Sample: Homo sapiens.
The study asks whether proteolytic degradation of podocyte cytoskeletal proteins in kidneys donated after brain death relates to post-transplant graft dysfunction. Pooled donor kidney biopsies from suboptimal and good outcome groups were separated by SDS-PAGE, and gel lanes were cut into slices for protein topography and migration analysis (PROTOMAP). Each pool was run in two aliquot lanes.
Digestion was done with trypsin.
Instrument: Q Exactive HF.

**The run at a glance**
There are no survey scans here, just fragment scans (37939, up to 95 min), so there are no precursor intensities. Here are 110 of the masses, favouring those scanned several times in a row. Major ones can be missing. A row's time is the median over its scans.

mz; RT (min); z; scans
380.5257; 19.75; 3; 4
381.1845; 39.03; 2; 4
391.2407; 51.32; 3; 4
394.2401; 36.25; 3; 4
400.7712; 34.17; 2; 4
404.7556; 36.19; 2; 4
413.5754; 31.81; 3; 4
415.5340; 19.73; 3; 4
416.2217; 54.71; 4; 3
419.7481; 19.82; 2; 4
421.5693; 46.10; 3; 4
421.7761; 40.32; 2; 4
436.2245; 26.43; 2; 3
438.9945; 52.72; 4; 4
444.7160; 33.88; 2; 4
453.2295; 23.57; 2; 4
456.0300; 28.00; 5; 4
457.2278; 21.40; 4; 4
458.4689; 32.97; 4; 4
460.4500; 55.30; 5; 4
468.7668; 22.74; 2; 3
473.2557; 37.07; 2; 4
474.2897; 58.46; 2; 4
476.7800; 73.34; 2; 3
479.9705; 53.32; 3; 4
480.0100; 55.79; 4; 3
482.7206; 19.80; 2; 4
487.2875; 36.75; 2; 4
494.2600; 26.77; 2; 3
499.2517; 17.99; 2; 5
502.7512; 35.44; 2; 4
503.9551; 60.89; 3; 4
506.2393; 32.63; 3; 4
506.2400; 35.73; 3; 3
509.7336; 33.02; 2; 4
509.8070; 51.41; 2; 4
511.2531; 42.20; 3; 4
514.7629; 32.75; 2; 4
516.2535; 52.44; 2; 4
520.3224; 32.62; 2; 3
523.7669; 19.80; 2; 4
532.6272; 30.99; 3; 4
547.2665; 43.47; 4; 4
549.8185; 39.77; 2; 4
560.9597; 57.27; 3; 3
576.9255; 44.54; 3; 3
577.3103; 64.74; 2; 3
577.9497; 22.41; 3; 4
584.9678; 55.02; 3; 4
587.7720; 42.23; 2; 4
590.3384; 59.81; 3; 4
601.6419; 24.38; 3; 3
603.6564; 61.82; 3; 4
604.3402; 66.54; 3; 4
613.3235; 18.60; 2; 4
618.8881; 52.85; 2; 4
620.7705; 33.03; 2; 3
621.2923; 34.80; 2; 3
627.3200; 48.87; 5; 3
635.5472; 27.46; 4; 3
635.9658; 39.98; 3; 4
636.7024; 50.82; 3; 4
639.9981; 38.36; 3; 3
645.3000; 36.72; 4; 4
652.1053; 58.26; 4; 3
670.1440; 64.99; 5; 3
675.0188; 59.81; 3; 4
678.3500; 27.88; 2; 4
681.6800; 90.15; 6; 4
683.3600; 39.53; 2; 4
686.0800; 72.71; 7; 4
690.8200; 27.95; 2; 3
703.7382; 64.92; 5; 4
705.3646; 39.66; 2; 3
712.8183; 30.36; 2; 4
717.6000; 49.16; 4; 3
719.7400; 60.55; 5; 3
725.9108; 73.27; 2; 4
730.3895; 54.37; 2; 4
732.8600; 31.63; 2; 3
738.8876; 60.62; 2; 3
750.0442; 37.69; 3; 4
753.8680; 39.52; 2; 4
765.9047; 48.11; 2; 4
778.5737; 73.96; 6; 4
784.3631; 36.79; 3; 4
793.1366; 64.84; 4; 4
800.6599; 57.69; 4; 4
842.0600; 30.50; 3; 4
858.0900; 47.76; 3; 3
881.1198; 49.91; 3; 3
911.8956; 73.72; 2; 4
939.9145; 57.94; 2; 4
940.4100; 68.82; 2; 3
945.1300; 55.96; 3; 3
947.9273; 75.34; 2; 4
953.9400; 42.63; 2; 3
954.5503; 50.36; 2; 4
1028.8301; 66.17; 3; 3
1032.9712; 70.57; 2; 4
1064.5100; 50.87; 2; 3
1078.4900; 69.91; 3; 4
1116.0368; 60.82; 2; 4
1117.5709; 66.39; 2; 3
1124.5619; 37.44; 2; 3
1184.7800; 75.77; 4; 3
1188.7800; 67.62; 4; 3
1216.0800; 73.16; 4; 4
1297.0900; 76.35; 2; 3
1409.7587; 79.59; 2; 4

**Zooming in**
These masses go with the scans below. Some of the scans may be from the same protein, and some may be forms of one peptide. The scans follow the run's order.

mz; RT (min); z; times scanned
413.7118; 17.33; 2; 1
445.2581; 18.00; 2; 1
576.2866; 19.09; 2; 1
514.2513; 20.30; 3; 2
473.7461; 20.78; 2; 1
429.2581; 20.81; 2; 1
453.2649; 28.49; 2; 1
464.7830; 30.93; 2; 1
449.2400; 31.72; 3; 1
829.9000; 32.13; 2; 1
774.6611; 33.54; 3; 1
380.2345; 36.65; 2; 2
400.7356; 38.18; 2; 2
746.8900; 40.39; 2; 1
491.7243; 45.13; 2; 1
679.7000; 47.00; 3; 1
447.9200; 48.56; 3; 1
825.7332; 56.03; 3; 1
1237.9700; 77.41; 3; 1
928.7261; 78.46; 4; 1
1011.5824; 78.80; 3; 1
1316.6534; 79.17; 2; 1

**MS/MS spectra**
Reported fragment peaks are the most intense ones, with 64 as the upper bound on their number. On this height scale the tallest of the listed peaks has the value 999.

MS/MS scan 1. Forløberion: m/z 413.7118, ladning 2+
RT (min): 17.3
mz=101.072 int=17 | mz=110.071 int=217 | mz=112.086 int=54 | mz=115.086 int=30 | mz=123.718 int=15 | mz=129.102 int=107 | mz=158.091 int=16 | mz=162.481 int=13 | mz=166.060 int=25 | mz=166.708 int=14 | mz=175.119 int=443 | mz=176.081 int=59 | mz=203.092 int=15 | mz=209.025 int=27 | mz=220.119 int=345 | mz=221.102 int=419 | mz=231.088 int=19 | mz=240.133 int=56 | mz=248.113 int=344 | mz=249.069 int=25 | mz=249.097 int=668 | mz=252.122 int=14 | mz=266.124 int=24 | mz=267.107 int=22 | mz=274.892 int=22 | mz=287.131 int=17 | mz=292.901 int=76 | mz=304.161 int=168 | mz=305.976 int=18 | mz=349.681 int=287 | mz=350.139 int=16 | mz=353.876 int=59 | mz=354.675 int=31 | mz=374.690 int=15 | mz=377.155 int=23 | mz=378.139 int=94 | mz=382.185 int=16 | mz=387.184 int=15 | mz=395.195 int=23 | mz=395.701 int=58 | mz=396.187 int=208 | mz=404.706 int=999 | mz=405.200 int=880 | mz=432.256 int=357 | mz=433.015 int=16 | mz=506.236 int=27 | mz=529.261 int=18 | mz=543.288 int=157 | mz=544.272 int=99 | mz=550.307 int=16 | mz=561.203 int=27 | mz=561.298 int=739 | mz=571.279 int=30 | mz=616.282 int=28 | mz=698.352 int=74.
Possible identities:
#1 QHDITGR [low]
Labelled peaks:
m/z 101.072: a1
m/z 110.071: imm H
m/z 112.086: imm R-NH3
m/z 158.091: y1-NH3
m/z 175.119: y1
m/z 248.113: b2-H2O
m/z 249.097: b2-NH3
m/z 266.124: b2
m/z 349.681: y6++
m/z 387.184: int. DITG
m/z 404.706: precursor-H2O++
m/z 405.200: precursor-NH3++
m/z 543.288: y5-H2O
m/z 544.272: y5-NH3
m/z 561.298: y5
m/z 698.352: y6

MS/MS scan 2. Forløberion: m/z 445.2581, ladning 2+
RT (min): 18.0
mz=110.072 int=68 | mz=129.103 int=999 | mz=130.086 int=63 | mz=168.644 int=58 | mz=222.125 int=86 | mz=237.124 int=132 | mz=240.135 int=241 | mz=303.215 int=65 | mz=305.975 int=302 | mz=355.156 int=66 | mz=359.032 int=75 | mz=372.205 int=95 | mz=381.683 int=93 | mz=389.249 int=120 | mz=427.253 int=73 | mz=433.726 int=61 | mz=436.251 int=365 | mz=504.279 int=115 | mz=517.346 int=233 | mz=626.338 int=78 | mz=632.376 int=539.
Possible identities:
#1 KEKDTIR [medium]
Labelled peaks:
m/z 240.135: b2-H2O
m/z 372.205: y6-H2O++
m/z 389.249: y3
m/z 436.251: precursor-H2O++
m/z 504.279: y4
m/z 632.376: y5

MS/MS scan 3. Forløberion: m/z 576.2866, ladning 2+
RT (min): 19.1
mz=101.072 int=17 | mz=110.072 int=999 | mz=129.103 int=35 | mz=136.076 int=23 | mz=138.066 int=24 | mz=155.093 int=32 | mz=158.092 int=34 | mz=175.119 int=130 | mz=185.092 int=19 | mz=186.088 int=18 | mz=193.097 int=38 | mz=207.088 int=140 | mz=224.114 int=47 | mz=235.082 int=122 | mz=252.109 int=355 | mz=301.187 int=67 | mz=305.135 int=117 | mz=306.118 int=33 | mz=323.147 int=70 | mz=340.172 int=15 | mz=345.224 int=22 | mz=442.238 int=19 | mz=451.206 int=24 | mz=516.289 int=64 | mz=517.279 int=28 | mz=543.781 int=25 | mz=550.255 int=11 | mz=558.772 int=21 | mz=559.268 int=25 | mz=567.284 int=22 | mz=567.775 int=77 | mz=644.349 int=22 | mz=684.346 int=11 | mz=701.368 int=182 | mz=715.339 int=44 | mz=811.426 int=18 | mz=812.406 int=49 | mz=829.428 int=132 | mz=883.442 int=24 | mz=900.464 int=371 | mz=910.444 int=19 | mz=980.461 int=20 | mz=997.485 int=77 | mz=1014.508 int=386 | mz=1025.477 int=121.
Possible identities:
#1 HNAQGQGNGLR [high]
Labelled peaks:
m/z 101.072: imm Q
m/z 110.072: imm H
m/z 158.092: y1-NH3
m/z 175.119: y1
m/z 186.088: int. NA
m/z 224.114: a2
m/z 235.082: b2-NH3
m/z 252.109: b2
m/z 305.135: b3-H2O
m/z 306.118: b3-NH3
m/z 323.147: b3
m/z 345.224: y3
m/z 442.238: y4-NH3
m/z 451.206: b4
m/z 516.289: y5
m/z 567.284: precursor-H2O++
m/z 567.775: precursor-NH3++
m/z 644.349: y6
m/z 684.346: y7-NH3
m/z 701.368: y7
m/z 812.406: y8-NH3
m/z 829.428: y8
m/z 883.442: y9-NH3
m/z 900.464: y9
m/z 997.485: y10-NH3
m/z 1014.508: y10

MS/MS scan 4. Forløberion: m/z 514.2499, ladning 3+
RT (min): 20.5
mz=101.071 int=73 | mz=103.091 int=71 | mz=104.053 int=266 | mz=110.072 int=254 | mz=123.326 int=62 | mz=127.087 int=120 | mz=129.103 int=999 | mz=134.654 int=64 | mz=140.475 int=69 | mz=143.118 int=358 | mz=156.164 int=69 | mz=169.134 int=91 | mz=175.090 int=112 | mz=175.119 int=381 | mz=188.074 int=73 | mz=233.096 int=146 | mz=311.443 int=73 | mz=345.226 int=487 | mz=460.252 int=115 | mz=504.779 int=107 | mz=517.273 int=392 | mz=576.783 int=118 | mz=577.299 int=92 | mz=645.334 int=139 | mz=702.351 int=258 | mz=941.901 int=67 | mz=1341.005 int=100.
Possible identities:
#1 MEKHNAQGQGN(deam)GLR [high]
Labelled peaks:
m/z 101.071: imm Q
m/z 104.053: imm M
m/z 110.072: imm H
m/z 175.119: y1
m/z 233.096: a2
m/z 345.226: y3
m/z 460.252: y4
m/z 517.273: y5
m/z 576.783: y11++
m/z 645.334: y6
m/z 702.351: y7

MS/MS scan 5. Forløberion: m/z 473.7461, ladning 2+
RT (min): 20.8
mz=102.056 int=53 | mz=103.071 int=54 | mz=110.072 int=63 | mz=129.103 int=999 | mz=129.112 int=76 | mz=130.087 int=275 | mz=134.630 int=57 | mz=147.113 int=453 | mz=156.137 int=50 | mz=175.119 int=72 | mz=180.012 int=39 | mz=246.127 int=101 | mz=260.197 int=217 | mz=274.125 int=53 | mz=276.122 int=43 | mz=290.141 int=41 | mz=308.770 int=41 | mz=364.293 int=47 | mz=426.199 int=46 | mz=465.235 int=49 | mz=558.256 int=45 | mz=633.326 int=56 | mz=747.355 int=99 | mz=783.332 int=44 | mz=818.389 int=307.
Possible identities:
#1 KANEDELK [high]
Labelled peaks:
m/z 102.056: imm E
m/z 129.103: y1-H2O
m/z 130.087: y1-NH3
m/z 147.113: y1
m/z 260.197: y2
m/z 426.199: b4-NH3
m/z 465.235: precursor-NH3++
m/z 558.256: b5
m/z 747.355: y6
m/z 818.389: y7

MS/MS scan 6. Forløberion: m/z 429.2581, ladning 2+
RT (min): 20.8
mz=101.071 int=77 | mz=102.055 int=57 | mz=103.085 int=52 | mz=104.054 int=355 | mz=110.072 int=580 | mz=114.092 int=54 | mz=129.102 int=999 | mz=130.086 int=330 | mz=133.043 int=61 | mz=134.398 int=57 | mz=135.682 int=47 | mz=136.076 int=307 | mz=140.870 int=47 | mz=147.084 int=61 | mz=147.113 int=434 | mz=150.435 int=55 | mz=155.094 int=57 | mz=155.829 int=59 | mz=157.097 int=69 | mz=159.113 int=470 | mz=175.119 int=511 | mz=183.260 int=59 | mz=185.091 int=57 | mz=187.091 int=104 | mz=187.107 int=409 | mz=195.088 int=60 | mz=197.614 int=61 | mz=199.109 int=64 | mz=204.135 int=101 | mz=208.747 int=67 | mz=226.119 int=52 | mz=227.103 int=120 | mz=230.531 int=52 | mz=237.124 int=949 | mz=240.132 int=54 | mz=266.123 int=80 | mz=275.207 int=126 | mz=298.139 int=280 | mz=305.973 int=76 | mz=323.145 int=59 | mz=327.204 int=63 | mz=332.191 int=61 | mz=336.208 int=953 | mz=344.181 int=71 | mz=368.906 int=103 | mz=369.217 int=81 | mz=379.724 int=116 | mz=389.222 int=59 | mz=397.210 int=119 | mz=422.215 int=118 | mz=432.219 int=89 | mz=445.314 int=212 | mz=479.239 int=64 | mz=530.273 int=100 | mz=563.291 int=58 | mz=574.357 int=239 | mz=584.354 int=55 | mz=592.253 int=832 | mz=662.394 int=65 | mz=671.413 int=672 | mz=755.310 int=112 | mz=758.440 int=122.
Possible identities:
#1 VSPEAVKK [high]
Labelled peaks:
m/z 102.055: imm E
m/z 129.102: y1-H2O
m/z 130.086: y1-NH3
m/z 147.113: y1
m/z 159.113: a2
m/z 187.107: b2
m/z 275.207: y2
m/z 298.139: int. PEA
m/z 327.204: y6-H2O++
m/z 336.208: y6++
m/z 379.724: y7++
m/z 397.210: int. PEAV
m/z 445.314: y4
m/z 574.357: y5
m/z 671.413: y6
m/z 758.440: y7

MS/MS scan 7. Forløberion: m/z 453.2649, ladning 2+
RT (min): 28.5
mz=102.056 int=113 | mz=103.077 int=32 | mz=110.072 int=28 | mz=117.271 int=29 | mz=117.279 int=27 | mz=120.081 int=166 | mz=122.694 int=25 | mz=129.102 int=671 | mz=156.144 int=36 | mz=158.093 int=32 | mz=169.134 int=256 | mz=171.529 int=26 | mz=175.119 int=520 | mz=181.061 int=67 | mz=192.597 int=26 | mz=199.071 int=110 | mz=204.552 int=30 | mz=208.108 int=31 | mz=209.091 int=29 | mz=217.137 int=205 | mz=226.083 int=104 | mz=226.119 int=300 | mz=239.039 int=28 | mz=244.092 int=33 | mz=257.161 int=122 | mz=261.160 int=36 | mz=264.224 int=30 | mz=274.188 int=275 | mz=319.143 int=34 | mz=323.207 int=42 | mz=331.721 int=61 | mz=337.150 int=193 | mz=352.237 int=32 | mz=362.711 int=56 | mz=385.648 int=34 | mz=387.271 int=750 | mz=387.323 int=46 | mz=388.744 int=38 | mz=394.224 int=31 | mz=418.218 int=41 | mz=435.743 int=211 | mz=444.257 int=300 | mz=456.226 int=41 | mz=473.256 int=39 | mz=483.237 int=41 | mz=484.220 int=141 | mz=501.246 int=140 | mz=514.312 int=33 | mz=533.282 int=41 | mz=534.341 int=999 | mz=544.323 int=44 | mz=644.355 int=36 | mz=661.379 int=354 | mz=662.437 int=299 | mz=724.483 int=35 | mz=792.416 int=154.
Possible identities:
#1 ENKFIVR [high]
Labelled peaks:
m/z 102.056: a1
m/z 120.081: imm F
m/z 158.093: y1-NH3
m/z 175.119: y1
m/z 226.083: b2-H2O
m/z 244.092: b2
m/z 257.161: y2-NH3
m/z 261.160: int. FI
m/z 274.188: y2
m/z 323.207: y5-NH3++
m/z 331.721: y5++
m/z 387.271: y3
m/z 388.744: y6++
m/z 444.257: precursor-H2O++
m/z 501.246: b4-H2O
m/z 534.341: y4
m/z 662.437: y5

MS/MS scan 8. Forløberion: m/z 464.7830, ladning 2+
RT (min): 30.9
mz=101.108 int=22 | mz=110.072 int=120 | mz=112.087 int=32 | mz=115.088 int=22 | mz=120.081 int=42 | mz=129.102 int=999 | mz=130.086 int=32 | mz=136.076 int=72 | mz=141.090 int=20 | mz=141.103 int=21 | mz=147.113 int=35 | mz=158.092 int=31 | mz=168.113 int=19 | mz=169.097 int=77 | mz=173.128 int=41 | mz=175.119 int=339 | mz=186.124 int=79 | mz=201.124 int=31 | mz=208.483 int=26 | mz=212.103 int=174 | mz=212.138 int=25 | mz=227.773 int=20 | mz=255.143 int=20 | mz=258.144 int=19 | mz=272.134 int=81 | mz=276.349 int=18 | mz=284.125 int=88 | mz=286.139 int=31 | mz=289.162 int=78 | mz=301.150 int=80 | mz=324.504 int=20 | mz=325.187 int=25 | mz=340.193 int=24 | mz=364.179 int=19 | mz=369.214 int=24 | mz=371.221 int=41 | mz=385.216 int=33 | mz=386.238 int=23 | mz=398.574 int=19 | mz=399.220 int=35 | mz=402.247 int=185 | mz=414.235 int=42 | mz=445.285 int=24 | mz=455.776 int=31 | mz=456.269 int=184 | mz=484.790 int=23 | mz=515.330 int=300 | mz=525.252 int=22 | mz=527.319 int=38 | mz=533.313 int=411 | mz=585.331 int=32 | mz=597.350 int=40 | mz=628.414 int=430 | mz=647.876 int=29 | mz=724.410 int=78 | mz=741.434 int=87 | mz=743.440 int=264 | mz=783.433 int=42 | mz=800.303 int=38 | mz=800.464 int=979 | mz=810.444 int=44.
Possible identities:
#1 KGDLLLNR [high]
Labelled peaks:
m/z 101.108: a1
m/z 112.087: imm R-NH3
m/z 158.092: y1-NH3
m/z 168.113: b2-H2O
m/z 169.097: b2-NH3
m/z 175.119: y1
m/z 186.124: b2
m/z 272.134: y2-NH3
m/z 284.125: b3-NH3
m/z 286.139: int. GDL
m/z 289.162: y2
m/z 301.150: b3
m/z 369.214: b7-NH3++
m/z 385.216: y3-NH3
m/z 386.238: a4
m/z 402.247: y3
m/z 414.235: b4
m/z 455.776: precursor-H2O++
m/z 456.269: precursor-NH3++
m/z 515.330: y4
m/z 527.319: b5
m/z 628.414: y5
m/z 743.440: y6
m/z 783.433: y7-NH3
m/z 800.464: y7

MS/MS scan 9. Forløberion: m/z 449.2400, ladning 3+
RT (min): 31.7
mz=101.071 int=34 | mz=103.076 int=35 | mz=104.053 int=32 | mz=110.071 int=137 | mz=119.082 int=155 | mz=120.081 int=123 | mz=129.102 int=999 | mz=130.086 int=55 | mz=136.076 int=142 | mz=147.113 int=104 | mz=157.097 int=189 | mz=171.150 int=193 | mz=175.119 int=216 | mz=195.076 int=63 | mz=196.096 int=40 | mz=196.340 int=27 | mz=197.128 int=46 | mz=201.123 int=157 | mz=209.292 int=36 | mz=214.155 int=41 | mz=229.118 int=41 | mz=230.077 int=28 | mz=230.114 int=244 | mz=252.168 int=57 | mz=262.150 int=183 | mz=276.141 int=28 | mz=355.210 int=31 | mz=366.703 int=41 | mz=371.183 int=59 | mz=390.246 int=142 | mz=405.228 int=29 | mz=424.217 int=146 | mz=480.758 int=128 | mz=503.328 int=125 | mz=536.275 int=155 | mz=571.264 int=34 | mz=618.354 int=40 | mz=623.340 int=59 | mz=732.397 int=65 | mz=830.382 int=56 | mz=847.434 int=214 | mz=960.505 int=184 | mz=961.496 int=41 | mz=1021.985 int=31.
Possible identities:
#1 GVTQIDNDLKSR [high]
Labelled peaks:
m/z 101.071: imm Q
m/z 129.102: a2
m/z 157.097: b2
m/z 175.119: y1
m/z 201.123: int. VT
m/z 229.118: int. ID
m/z 230.077: int. DN
m/z 230.114: int. TQ
m/z 252.168: y4++
m/z 262.150: y2
m/z 366.703: y6++
m/z 390.246: y3
m/z 424.217: y7++
m/z 480.758: y8++
m/z 503.328: y4
m/z 536.275: y9-NH3++
m/z 618.354: y5
m/z 732.397: y6
m/z 847.434: y7
m/z 960.505: y8

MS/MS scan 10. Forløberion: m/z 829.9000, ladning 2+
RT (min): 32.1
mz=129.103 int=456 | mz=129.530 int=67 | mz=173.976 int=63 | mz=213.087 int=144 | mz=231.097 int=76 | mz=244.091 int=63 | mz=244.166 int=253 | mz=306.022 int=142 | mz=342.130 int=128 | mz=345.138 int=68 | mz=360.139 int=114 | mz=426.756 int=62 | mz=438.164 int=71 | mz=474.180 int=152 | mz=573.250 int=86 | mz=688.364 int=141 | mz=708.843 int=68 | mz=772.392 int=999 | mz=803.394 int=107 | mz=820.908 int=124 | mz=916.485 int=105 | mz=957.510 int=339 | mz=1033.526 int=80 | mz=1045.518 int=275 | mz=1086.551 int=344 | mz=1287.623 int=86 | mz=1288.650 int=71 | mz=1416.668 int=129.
Possible identities:
#1 (ac)-STENVEGKPSNLGER [fairly high]
Labelled peaks:
m/z 213.087: b2-H2O
m/z 231.097: b2
m/z 244.091: int. EN
m/z 342.130: b3-H2O
m/z 345.138: int. TEN
m/z 360.139: b3
m/z 474.180: b4
m/z 573.250: b5
m/z 772.392: y7
m/z 957.510: y9
m/z 1086.551: y10

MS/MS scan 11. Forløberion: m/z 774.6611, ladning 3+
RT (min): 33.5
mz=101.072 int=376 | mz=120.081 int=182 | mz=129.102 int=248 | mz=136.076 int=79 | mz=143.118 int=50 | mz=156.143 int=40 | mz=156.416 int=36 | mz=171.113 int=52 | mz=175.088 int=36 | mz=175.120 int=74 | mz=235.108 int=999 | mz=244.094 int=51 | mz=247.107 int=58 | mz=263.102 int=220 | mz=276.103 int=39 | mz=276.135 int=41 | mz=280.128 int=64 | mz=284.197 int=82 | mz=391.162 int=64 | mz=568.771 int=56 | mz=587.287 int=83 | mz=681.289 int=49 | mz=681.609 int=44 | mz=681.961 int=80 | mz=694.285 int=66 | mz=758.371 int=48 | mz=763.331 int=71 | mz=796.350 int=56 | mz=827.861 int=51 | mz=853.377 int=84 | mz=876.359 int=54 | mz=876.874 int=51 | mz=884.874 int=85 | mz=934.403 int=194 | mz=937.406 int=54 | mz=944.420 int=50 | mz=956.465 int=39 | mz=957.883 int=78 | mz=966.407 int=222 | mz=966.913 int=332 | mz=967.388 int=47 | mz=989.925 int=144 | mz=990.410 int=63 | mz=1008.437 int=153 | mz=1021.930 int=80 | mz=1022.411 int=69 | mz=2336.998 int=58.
Possible identities:
#1 DFQYNEEEMKADKEEM(ox)NR [high]
Labelled peaks:
m/z 101.072: imm Q
m/z 120.081: imm F
m/z 136.076: imm Y
m/z 175.120: y1
m/z 235.108: a2
m/z 244.094: int. NE
m/z 263.102: b2
m/z 276.135: int. FQ
m/z 391.162: b3
m/z 568.771: y9++
m/z 694.285: y5
m/z 763.331: y12++
m/z 827.861: y13++
m/z 876.359: y14-NH3++
m/z 884.874: y14++
m/z 934.403: y15-CH4SO++
m/z 937.406: y7
m/z 957.883: y15-NH3++
m/z 966.407: y15++
m/z 966.913: y15++ M+1
m/z 1008.437: y8
m/z 1021.930: y16-NH3++

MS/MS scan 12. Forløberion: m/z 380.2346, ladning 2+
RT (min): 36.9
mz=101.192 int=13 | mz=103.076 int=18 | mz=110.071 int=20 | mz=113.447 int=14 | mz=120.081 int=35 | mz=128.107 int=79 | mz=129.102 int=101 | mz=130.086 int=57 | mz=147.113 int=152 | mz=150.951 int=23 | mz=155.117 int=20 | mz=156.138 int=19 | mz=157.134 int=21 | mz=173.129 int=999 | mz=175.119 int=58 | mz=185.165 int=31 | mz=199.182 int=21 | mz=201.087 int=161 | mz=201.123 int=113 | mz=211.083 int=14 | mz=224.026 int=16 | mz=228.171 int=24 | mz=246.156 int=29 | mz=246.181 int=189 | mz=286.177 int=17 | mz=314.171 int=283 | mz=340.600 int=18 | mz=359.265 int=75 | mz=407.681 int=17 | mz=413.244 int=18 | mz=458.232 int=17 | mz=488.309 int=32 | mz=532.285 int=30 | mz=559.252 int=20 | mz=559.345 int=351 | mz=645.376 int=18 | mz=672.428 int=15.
Possible identities:
#1 SLAEIVK [high]
Labelled peaks:
m/z 129.102: y1-H2O
m/z 130.086: y1-NH3
m/z 147.113: y1
m/z 173.129: a2
m/z 201.087: int. AE
m/z 201.123: b2
m/z 228.171: y2-H2O
m/z 246.181: y2
m/z 314.171: int. LAE
m/z 359.265: y3
m/z 488.309: y4
m/z 559.345: y5
m/z 672.428: y6

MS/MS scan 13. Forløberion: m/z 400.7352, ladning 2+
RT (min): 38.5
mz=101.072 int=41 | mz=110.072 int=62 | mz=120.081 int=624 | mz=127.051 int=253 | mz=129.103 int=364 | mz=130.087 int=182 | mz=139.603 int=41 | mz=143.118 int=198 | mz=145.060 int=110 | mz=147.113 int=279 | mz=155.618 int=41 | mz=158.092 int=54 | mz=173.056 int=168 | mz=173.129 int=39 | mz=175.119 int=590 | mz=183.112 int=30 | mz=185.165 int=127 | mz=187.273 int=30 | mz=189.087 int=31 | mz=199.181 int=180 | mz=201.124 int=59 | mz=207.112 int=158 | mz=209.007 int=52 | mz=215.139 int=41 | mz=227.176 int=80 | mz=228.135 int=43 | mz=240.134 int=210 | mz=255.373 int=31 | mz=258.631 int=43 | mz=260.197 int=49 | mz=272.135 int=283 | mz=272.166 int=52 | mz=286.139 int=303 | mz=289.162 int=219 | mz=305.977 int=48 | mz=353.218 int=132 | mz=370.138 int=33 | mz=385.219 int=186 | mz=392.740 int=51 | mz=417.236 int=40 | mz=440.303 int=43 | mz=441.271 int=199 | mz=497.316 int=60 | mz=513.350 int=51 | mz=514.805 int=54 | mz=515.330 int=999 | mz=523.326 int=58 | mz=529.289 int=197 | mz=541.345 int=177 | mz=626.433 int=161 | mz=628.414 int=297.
Compared with scan 8, the neutral mass is about 128.10 Da lighter. Recurring here: scan 8's y1, y2, y4 and y5. Shifted by that mass: scan 8's b3 to 173.056 (b2 here), b4 to 286.139 (b3 here).
Possible identities:
#1 GDLLLNR [fairly high]
Labelled peaks:
m/z 145.060: a2
m/z 158.092: y1-NH3
m/z 173.056: b2
m/z 175.119: y1
m/z 199.181: int. LL-CO
m/z 227.176: int. LL
m/z 228.135: int. LN
m/z 272.135: y2-NH3
m/z 286.139: b3
m/z 289.162: y2
m/z 385.219: y3-NH3
m/z 497.316: y4-H2O
m/z 515.330: y4
m/z 628.414: y5

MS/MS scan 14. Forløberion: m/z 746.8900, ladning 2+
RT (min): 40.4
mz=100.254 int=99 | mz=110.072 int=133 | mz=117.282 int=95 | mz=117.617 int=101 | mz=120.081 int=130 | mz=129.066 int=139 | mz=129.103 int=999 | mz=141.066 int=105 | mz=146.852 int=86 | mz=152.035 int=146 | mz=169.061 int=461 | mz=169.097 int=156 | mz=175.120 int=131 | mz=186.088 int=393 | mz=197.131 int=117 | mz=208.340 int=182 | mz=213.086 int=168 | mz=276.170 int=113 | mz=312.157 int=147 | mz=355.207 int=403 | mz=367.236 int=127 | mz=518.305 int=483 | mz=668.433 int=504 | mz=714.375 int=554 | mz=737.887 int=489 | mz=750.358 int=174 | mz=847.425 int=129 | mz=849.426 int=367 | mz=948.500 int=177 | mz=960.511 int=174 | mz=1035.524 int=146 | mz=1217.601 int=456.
Possible identities:
#1 FKAADLNGDLTATR [fairly high]
Labelled peaks:
m/z 120.081: imm F
m/z 175.120: y1
m/z 276.170: b2
m/z 737.887: precursor-H2O++
m/z 847.425: y8
m/z 960.511: y9
m/z 1217.601: b12
Probably co-isolated: GQGTLSVVTMYHAK, 2+, precursor 746.38. Ions: b2 186.088, y3 355.207, y6 750.358, y7 849.426, y8 948.500, y9 1035.524

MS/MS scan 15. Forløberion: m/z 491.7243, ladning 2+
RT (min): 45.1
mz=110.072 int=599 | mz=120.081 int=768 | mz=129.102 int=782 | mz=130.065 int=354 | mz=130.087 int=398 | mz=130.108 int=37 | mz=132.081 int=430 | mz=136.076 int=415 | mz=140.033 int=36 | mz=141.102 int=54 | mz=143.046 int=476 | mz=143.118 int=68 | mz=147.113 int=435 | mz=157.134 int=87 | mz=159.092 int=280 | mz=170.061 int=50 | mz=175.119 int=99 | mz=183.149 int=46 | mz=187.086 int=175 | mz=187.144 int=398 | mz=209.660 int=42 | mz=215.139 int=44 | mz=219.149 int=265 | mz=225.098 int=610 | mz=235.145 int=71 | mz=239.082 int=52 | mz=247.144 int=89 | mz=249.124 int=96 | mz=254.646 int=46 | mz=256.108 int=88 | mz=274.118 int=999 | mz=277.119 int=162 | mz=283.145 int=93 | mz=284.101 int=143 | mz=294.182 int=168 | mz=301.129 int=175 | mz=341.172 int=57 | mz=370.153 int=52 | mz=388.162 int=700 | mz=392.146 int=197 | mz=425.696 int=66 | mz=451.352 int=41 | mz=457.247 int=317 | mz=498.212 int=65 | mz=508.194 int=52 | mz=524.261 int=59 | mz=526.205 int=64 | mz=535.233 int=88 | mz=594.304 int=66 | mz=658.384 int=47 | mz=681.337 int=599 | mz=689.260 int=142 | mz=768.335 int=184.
Possible identities:
#1 DWSHYFK [high]
Labelled peaks:
m/z 110.072: imm H
m/z 120.081: imm F
m/z 129.102: y1-H2O
m/z 130.087: y1-NH3
m/z 130.108: y1-H2O M+1
m/z 136.076: imm Y
m/z 147.113: y1
m/z 159.092: imm W
m/z 225.098: int. SH
m/z 274.118: a2
m/z 284.101: b2-H2O
m/z 294.182: y2
m/z 301.129: int. HY
m/z 341.172: y5++
m/z 370.153: int. SHY-H2O
m/z 388.162: int. SHY
m/z 425.696: y6-NH3++
m/z 457.247: y3
m/z 498.212: a4
m/z 508.194: b4-H2O
m/z 526.205: b4
m/z 535.233: int. SHYF
m/z 594.304: y4
m/z 681.337: y5

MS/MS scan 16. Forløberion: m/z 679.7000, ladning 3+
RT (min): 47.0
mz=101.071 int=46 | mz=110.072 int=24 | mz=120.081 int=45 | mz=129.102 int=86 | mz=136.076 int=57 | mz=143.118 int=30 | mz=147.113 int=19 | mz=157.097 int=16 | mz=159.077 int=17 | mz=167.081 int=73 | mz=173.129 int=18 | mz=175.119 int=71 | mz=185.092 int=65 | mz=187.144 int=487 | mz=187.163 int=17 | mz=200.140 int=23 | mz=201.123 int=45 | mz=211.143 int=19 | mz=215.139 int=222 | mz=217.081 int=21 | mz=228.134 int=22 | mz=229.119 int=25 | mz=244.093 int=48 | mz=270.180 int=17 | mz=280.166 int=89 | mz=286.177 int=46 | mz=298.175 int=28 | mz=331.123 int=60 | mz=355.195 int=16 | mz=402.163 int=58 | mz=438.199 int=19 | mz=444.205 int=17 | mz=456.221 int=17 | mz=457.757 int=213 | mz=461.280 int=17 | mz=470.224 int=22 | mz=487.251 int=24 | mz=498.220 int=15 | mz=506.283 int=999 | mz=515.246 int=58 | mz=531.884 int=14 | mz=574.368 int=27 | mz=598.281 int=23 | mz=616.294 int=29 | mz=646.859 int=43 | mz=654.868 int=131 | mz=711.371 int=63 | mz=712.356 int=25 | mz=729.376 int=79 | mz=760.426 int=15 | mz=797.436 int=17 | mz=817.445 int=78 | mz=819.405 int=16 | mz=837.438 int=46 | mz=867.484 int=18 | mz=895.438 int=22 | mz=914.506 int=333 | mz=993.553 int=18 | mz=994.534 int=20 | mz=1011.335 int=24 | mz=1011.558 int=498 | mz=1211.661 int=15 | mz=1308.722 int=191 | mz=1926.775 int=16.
Possible identities:
#1 TLASENIPSLPPGGELASKR [fairly high]
Labelled peaks:
m/z 157.097: int. PS-CO
m/z 159.077: int. AS
m/z 167.081: int. PS-H2O
m/z 173.129: int. SL-CO
m/z 175.119: y1
m/z 185.092: int. PS
m/z 187.144: a2
m/z 200.140: int. NI-CO
m/z 201.123: int. SL
m/z 211.143: int. IP
m/z 215.139: b2
m/z 217.081: int. SE
m/z 228.134: int. NI
m/z 244.093: int. EN
m/z 280.166: int. IPS-H2O
m/z 286.177: b3
m/z 298.175: int. IPS
m/z 331.123: int. SEN
m/z 355.195: b4-H2O
m/z 402.163: int. ASEN
m/z 438.199: int. PPGGE
m/z 457.757: y9++
m/z 461.280: y4
m/z 506.283: y10++
m/z 574.368: y5
m/z 598.281: b6-H2O
m/z 616.294: b6
m/z 654.868: y13++
m/z 711.371: b7-H2O
m/z 712.356: b7-NH3
m/z 729.376: b7
m/z 760.426: y7
m/z 817.445: y8
m/z 914.506: y9
m/z 993.553: y10-H2O
m/z 994.534: y10-NH3
m/z 1011.558: y10
m/z 1211.661: y12
m/z 1308.722: y13

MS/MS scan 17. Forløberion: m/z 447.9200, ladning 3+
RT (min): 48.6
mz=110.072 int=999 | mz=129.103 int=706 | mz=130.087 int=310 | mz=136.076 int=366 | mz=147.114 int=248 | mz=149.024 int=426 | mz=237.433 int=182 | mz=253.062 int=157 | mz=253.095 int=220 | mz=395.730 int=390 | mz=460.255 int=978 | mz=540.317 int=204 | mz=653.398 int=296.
Possible identities:
#1 (ac)-LREVLHELYK [low]
Labelled peaks:
m/z 110.072: imm H
m/z 129.103: y1-H2O
m/z 130.087: y1-NH3
m/z 136.076: imm Y
m/z 147.114: y1
m/z 395.730: b6++
m/z 460.255: b7++
m/z 540.317: b4
m/z 653.398: b5

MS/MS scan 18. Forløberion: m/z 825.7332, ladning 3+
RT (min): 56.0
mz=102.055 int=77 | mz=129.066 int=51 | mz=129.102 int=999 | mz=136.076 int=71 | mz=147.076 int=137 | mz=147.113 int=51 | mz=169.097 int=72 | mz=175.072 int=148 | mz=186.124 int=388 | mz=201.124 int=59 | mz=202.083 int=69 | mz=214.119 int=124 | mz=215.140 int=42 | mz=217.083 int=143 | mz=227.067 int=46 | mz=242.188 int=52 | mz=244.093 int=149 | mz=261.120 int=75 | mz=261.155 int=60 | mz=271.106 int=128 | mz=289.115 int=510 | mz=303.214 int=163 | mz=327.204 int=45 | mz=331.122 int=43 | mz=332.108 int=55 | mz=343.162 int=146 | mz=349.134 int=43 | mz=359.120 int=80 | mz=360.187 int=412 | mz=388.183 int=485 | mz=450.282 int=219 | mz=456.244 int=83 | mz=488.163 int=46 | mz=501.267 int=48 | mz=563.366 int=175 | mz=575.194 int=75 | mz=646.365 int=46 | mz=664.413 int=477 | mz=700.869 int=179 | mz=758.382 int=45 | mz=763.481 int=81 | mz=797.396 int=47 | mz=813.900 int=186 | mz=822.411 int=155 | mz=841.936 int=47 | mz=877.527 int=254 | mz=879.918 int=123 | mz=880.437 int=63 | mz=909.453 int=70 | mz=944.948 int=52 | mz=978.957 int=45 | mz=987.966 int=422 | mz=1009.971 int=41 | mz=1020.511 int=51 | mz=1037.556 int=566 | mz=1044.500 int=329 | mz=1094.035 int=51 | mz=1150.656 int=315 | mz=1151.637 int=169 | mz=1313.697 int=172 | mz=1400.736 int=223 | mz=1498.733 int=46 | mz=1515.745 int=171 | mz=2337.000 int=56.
Possible identities:
#1 SSNVLSEDQDSYLC(cam)NVTLFRK [high]
Labelled peaks:
m/z 102.055: imm E
m/z 129.102: y1-H2O
m/z 136.076: imm Y
m/z 147.076: a2
m/z 147.113: y1
m/z 175.072: b2
m/z 186.124: int. NV-CO
m/z 201.124: int. LS
m/z 202.083: int. SN
m/z 214.119: int. NV
m/z 215.140: int. TL
m/z 217.083: int. SE
m/z 244.093: int. DQ
m/z 261.120: a3
m/z 271.106: b3-H2O
m/z 289.115: b3
m/z 303.214: y2
m/z 327.204: int. NVL
m/z 331.122: int. QDS
m/z 332.108: int. SED
m/z 359.120: int. DQD
m/z 360.187: a4
m/z 388.183: b4
m/z 450.282: y3
m/z 488.163: int. EDQD
m/z 501.267: b5
m/z 563.366: y4
m/z 664.413: y5
m/z 700.869: y11++
m/z 758.382: y12++
m/z 763.481: y6
m/z 813.900: y13-NH3++
m/z 822.411: y13++
m/z 877.527: y7
m/z 879.918: y14++
m/z 978.957: y16-H2O++
m/z 987.966: y16++
m/z 1037.556: y8
m/z 1044.500: y17++
m/z 1094.035: y18++
m/z 1313.697: y10
m/z 1400.736: y11
m/z 1498.733: y12-NH3
m/z 1515.745: y12

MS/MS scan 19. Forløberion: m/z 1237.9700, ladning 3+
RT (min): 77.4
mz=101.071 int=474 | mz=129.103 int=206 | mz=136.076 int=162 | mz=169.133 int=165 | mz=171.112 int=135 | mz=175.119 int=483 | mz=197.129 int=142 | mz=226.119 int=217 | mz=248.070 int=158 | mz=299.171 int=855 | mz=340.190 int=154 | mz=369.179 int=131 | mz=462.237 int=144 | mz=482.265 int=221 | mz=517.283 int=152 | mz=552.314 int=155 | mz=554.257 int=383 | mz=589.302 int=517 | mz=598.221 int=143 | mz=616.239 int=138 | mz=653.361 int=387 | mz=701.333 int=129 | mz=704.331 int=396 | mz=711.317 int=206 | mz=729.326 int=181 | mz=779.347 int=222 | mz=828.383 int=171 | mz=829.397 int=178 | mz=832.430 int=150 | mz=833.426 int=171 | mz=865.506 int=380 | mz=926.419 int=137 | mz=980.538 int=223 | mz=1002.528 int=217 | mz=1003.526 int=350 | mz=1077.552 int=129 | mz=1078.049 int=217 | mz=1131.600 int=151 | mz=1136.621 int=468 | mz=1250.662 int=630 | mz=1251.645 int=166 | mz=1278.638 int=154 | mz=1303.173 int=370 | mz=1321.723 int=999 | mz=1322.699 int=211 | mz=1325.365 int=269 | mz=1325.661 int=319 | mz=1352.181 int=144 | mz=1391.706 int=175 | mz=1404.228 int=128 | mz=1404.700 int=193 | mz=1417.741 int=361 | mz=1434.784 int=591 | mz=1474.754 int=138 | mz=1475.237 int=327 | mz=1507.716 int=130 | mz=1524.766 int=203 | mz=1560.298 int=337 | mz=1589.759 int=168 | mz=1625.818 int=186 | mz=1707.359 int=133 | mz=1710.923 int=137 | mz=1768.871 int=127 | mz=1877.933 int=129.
Possible identities:
#1 VAQYMADVLEDSKDKVQEN(deam)LLANGVDLVTYITR [medium]
#2 VAQYMADVLEDSKDKVQ(deam)ENLLANGVDLVTYITR [very low]
The doubt is over which residue is modified.
Labelled peaks, taking the likeliest candidate:
m/z 101.071: imm Q
m/z 136.076: imm Y
m/z 171.112: b2
m/z 175.119: y1
m/z 299.171: b3
m/z 462.237: b4
m/z 482.265: y8-NH3++
m/z 552.314: y4
m/z 653.361: y5
m/z 779.347: b7
m/z 865.506: y7
m/z 980.538: y8
m/z 1131.600: y20++
m/z 1136.621: y10
m/z 1250.662: y11
m/z 1321.723: y12
m/z 1352.181: y24-H2O++
m/z 1417.741: y25++
m/z 1434.784: y13
m/z 1524.766: y27++
m/z 1560.298: y28++
m/z 1625.818: y29++
m/z 1707.359: y30++

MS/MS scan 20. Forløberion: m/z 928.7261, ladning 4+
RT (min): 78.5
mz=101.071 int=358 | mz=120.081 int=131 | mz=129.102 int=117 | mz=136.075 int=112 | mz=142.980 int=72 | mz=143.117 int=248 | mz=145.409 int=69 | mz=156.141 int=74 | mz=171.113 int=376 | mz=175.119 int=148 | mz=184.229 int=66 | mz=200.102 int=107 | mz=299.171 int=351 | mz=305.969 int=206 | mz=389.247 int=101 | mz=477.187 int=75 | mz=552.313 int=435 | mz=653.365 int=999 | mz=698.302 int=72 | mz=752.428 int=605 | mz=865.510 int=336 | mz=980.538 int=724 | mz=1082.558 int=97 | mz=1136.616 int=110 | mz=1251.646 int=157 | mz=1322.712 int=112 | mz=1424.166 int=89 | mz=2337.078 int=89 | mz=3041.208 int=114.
Possible identities:
#1 VAQYMADVLEDSKDKVQENLLAN(deam)GVDLVTYITR [fairly high]
Labelled peaks:
m/z 101.071: imm Q
m/z 136.075: imm Y
m/z 143.117: a2
m/z 171.113: b2
m/z 175.119: y1
m/z 200.102: int. AQ
m/z 299.171: b3
m/z 389.247: y3
m/z 552.313: y4
m/z 653.365: y5
m/z 752.428: y6
m/z 865.510: y7
m/z 980.538: y8
m/z 1136.616: y10
m/z 1251.646: y11
m/z 1322.712: y12
m/z 1424.166: b26++

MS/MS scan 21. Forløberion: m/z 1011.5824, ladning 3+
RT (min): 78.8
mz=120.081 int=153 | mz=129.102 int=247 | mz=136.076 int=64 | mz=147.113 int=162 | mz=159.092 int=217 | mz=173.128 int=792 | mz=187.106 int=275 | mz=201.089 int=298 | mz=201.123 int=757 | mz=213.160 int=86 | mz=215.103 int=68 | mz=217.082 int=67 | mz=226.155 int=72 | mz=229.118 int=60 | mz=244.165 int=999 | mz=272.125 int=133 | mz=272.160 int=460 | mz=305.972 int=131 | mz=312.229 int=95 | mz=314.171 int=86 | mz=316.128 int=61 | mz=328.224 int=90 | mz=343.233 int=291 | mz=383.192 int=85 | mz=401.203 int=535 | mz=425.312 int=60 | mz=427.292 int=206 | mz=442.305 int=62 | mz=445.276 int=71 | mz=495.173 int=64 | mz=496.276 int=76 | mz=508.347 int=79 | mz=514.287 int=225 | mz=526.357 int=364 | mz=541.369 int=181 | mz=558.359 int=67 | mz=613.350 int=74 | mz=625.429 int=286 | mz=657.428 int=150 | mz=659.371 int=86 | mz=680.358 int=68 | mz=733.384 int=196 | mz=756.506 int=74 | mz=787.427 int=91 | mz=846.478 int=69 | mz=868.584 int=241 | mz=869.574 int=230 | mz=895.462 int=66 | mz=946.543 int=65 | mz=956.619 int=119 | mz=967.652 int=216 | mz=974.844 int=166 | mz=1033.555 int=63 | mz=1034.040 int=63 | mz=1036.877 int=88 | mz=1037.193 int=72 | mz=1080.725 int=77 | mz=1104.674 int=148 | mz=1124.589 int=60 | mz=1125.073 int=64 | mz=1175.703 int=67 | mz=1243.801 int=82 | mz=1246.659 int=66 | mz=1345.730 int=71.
Possible identities:
#1 SLAEIVKKDDFVLDSEYLVTLLVVVPK [high]
Labelled peaks:
m/z 120.081: imm F
m/z 129.102: y1-H2O
m/z 136.076: imm Y
m/z 147.113: y1
m/z 173.128: a2
m/z 201.089: int. AE
m/z 201.123: b2
m/z 213.160: int. IV
m/z 217.082: int. SE
m/z 226.155: y2-H2O
m/z 229.118: int. LD
m/z 244.165: y2
m/z 272.160: b3
m/z 312.229: int. LVV
m/z 314.171: int. LAE
m/z 328.224: int. TLL
m/z 343.233: y3
m/z 383.192: b4-H2O
m/z 401.203: b4
m/z 425.312: int. LLVV
m/z 427.292: int. LVTL
m/z 442.305: y4
m/z 495.173: int. DSEY
m/z 496.276: b5-H2O
m/z 514.287: b5
m/z 541.369: y5
m/z 613.350: b6
m/z 787.427: b14++
m/z 868.584: y8
m/z 895.462: b16++
m/z 967.652: y9
m/z 1124.589: b20-H2O++
m/z 1125.073: b20-NH3++
m/z 1243.801: y11
m/z 1246.659: b11
m/z 1345.730: b12
Probably co-isolated: DVGLKKEDIAMWEVNEAFSLVVLANIK, 3+, precursor 1011.21. Ions: b2 215.103, b3 272.125, y4 445.276, y5 558.359, y6 657.428

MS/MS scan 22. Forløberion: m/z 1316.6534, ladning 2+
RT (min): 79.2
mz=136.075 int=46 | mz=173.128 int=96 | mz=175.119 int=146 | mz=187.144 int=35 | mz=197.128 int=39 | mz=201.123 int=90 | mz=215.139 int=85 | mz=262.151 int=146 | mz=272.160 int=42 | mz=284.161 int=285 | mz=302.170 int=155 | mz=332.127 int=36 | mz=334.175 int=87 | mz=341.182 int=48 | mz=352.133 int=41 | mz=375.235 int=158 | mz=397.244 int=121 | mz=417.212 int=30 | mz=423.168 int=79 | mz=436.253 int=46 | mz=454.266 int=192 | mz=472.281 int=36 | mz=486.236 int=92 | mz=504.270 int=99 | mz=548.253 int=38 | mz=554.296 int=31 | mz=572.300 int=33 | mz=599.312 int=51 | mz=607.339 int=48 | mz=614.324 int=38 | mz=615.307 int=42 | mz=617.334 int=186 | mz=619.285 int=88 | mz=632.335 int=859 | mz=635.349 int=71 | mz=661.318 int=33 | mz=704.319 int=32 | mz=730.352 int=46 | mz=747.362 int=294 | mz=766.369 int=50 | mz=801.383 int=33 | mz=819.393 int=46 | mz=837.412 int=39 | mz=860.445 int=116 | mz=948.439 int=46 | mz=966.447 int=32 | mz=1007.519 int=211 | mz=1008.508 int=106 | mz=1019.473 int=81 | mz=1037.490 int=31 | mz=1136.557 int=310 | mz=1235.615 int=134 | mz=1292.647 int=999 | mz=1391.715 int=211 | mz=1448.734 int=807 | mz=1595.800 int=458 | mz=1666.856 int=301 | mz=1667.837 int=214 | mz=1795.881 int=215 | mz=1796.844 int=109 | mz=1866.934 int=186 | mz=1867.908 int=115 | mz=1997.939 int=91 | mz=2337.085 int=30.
Possible identities:
#1 SLTLGYMAEAFGVGVEFIDQELSR [high]
Labelled peaks:
m/z 136.075: imm Y
m/z 173.128: a2
m/z 175.119: y1
m/z 187.144: int. LT-CO
m/z 197.128: int. LT-H2O
m/z 201.123: b2
m/z 215.139: int. LT
m/z 262.151: y2
m/z 272.160: int. TLG
m/z 284.161: b3-H2O
m/z 302.170: b3
m/z 332.127: int. MAE
m/z 334.175: int. LGY
m/z 352.133: int. GYM
m/z 375.235: y3
m/z 397.244: b4-H2O
m/z 423.168: int. GYMA
m/z 454.266: b5-H2O
m/z 472.281: b5
m/z 504.270: y4
m/z 614.324: y5-H2O
m/z 615.307: y5-NH3
m/z 617.334: b6-H2O
m/z 632.335: y5
m/z 635.349: b6
m/z 747.362: y6
m/z 766.369: b7
m/z 819.393: b8-H2O
m/z 837.412: b8
m/z 860.445: y7
m/z 948.439: b9-H2O
m/z 966.447: b9
m/z 1007.519: y8
m/z 1019.473: b10-H2O
m/z 1037.490: b10
m/z 1136.557: y9
m/z 1235.615: y10
m/z 1292.647: y11
m/z 1391.715: y12
m/z 1448.734: y13
m/z 1595.800: y14
m/z 1666.856: y15
m/z 1795.881: y16
m/z 1866.934: y17
m/z 1867.908: b18-H2O
m/z 1997.939: y18

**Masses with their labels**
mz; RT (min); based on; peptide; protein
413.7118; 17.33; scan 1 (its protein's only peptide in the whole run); QHDITGR (uncertain); SAMD12, if the peptide is right (rests on one peptide)
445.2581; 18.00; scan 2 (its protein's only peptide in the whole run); KEKDTIR (uncertain); FNTA (or a close relative), if the peptide is right (rests on one peptide)
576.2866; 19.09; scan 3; HNAQGQGNGLR; PPM1A
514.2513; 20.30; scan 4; MEKHNAQGQGN(deam)GLR; PPM1A
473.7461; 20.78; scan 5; KANEDELK; PSMD6
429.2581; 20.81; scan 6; VSPEAVKK; PPM1A
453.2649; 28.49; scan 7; ENKFIVR; ATP6V1C1
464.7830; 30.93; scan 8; KGDLLLNR; PSMD6
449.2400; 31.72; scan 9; GVTQIDNDLKSR; ATP6V1C1
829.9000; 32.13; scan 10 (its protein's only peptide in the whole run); (ac)-STENVEGKPSNLGER; SLC4A4 (or a close relative) (rests on one peptide)
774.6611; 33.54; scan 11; DFQYNEEEMKADKEEM(ox)NR; ATP6V1C1
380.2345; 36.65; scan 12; SLAEIVK; ATP6V1C1
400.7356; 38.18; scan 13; GDLLLNR; PSMD6
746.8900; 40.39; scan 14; FKAADLNGDLTATR; RCN1
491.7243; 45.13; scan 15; DWSHYFK; KRT18 (or a close relative)
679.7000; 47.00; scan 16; TLASENIPSLPPGGELASKR; PPM1A
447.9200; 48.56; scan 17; (ac)-LREVLHELYK (uncertain); ATP6V1C1, if the peptide is right
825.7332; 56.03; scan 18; SSNVLSEDQDSYLC(cam)NVTLFRK; ATP6V1C1
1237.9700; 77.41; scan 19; VAQYMADVLEDSKDKVQEN(deam)LLANGVDLVTYITR (site uncertain); ATP6V1C1
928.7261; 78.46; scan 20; VAQYMADVLEDSKDKVQENLLAN(deam)GVDLVTYITR; ATP6V1C1
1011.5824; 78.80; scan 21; SLAEIVKKDDFVLDSEYLVTLLVVVPK; ATP6V1C1
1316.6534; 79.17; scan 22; SLTLGYMAEAFGVGVEFIDQELSR; PSMD6

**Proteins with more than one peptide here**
- Scans 3, 4, 6 and 16: 4 peptides of Protein phosphatase 1A (PPM1A, P35813). These scans cover residues 10-23, 297-304 and 336-355 of its 382 residues.
- Scans 5, 8, 13 and 22: 4 peptides of 26S proteasome non-ATPase regulatory subunit 6 (PSMD6, Q15008). These scans cover residues 75-82, 313-336 and 372-379 of its 389 residues.
- Scans 7, 9, 11, 12, 18, 19, 20 and 21: 7 peptides of V-type proton ATPase subunit C 1 (ATP6V1C1, P21283). These scans cover residues 72-104, 128-139, 165-191, 212-232 and 243-267 of its 382 residues. Scan 17 may belong here too.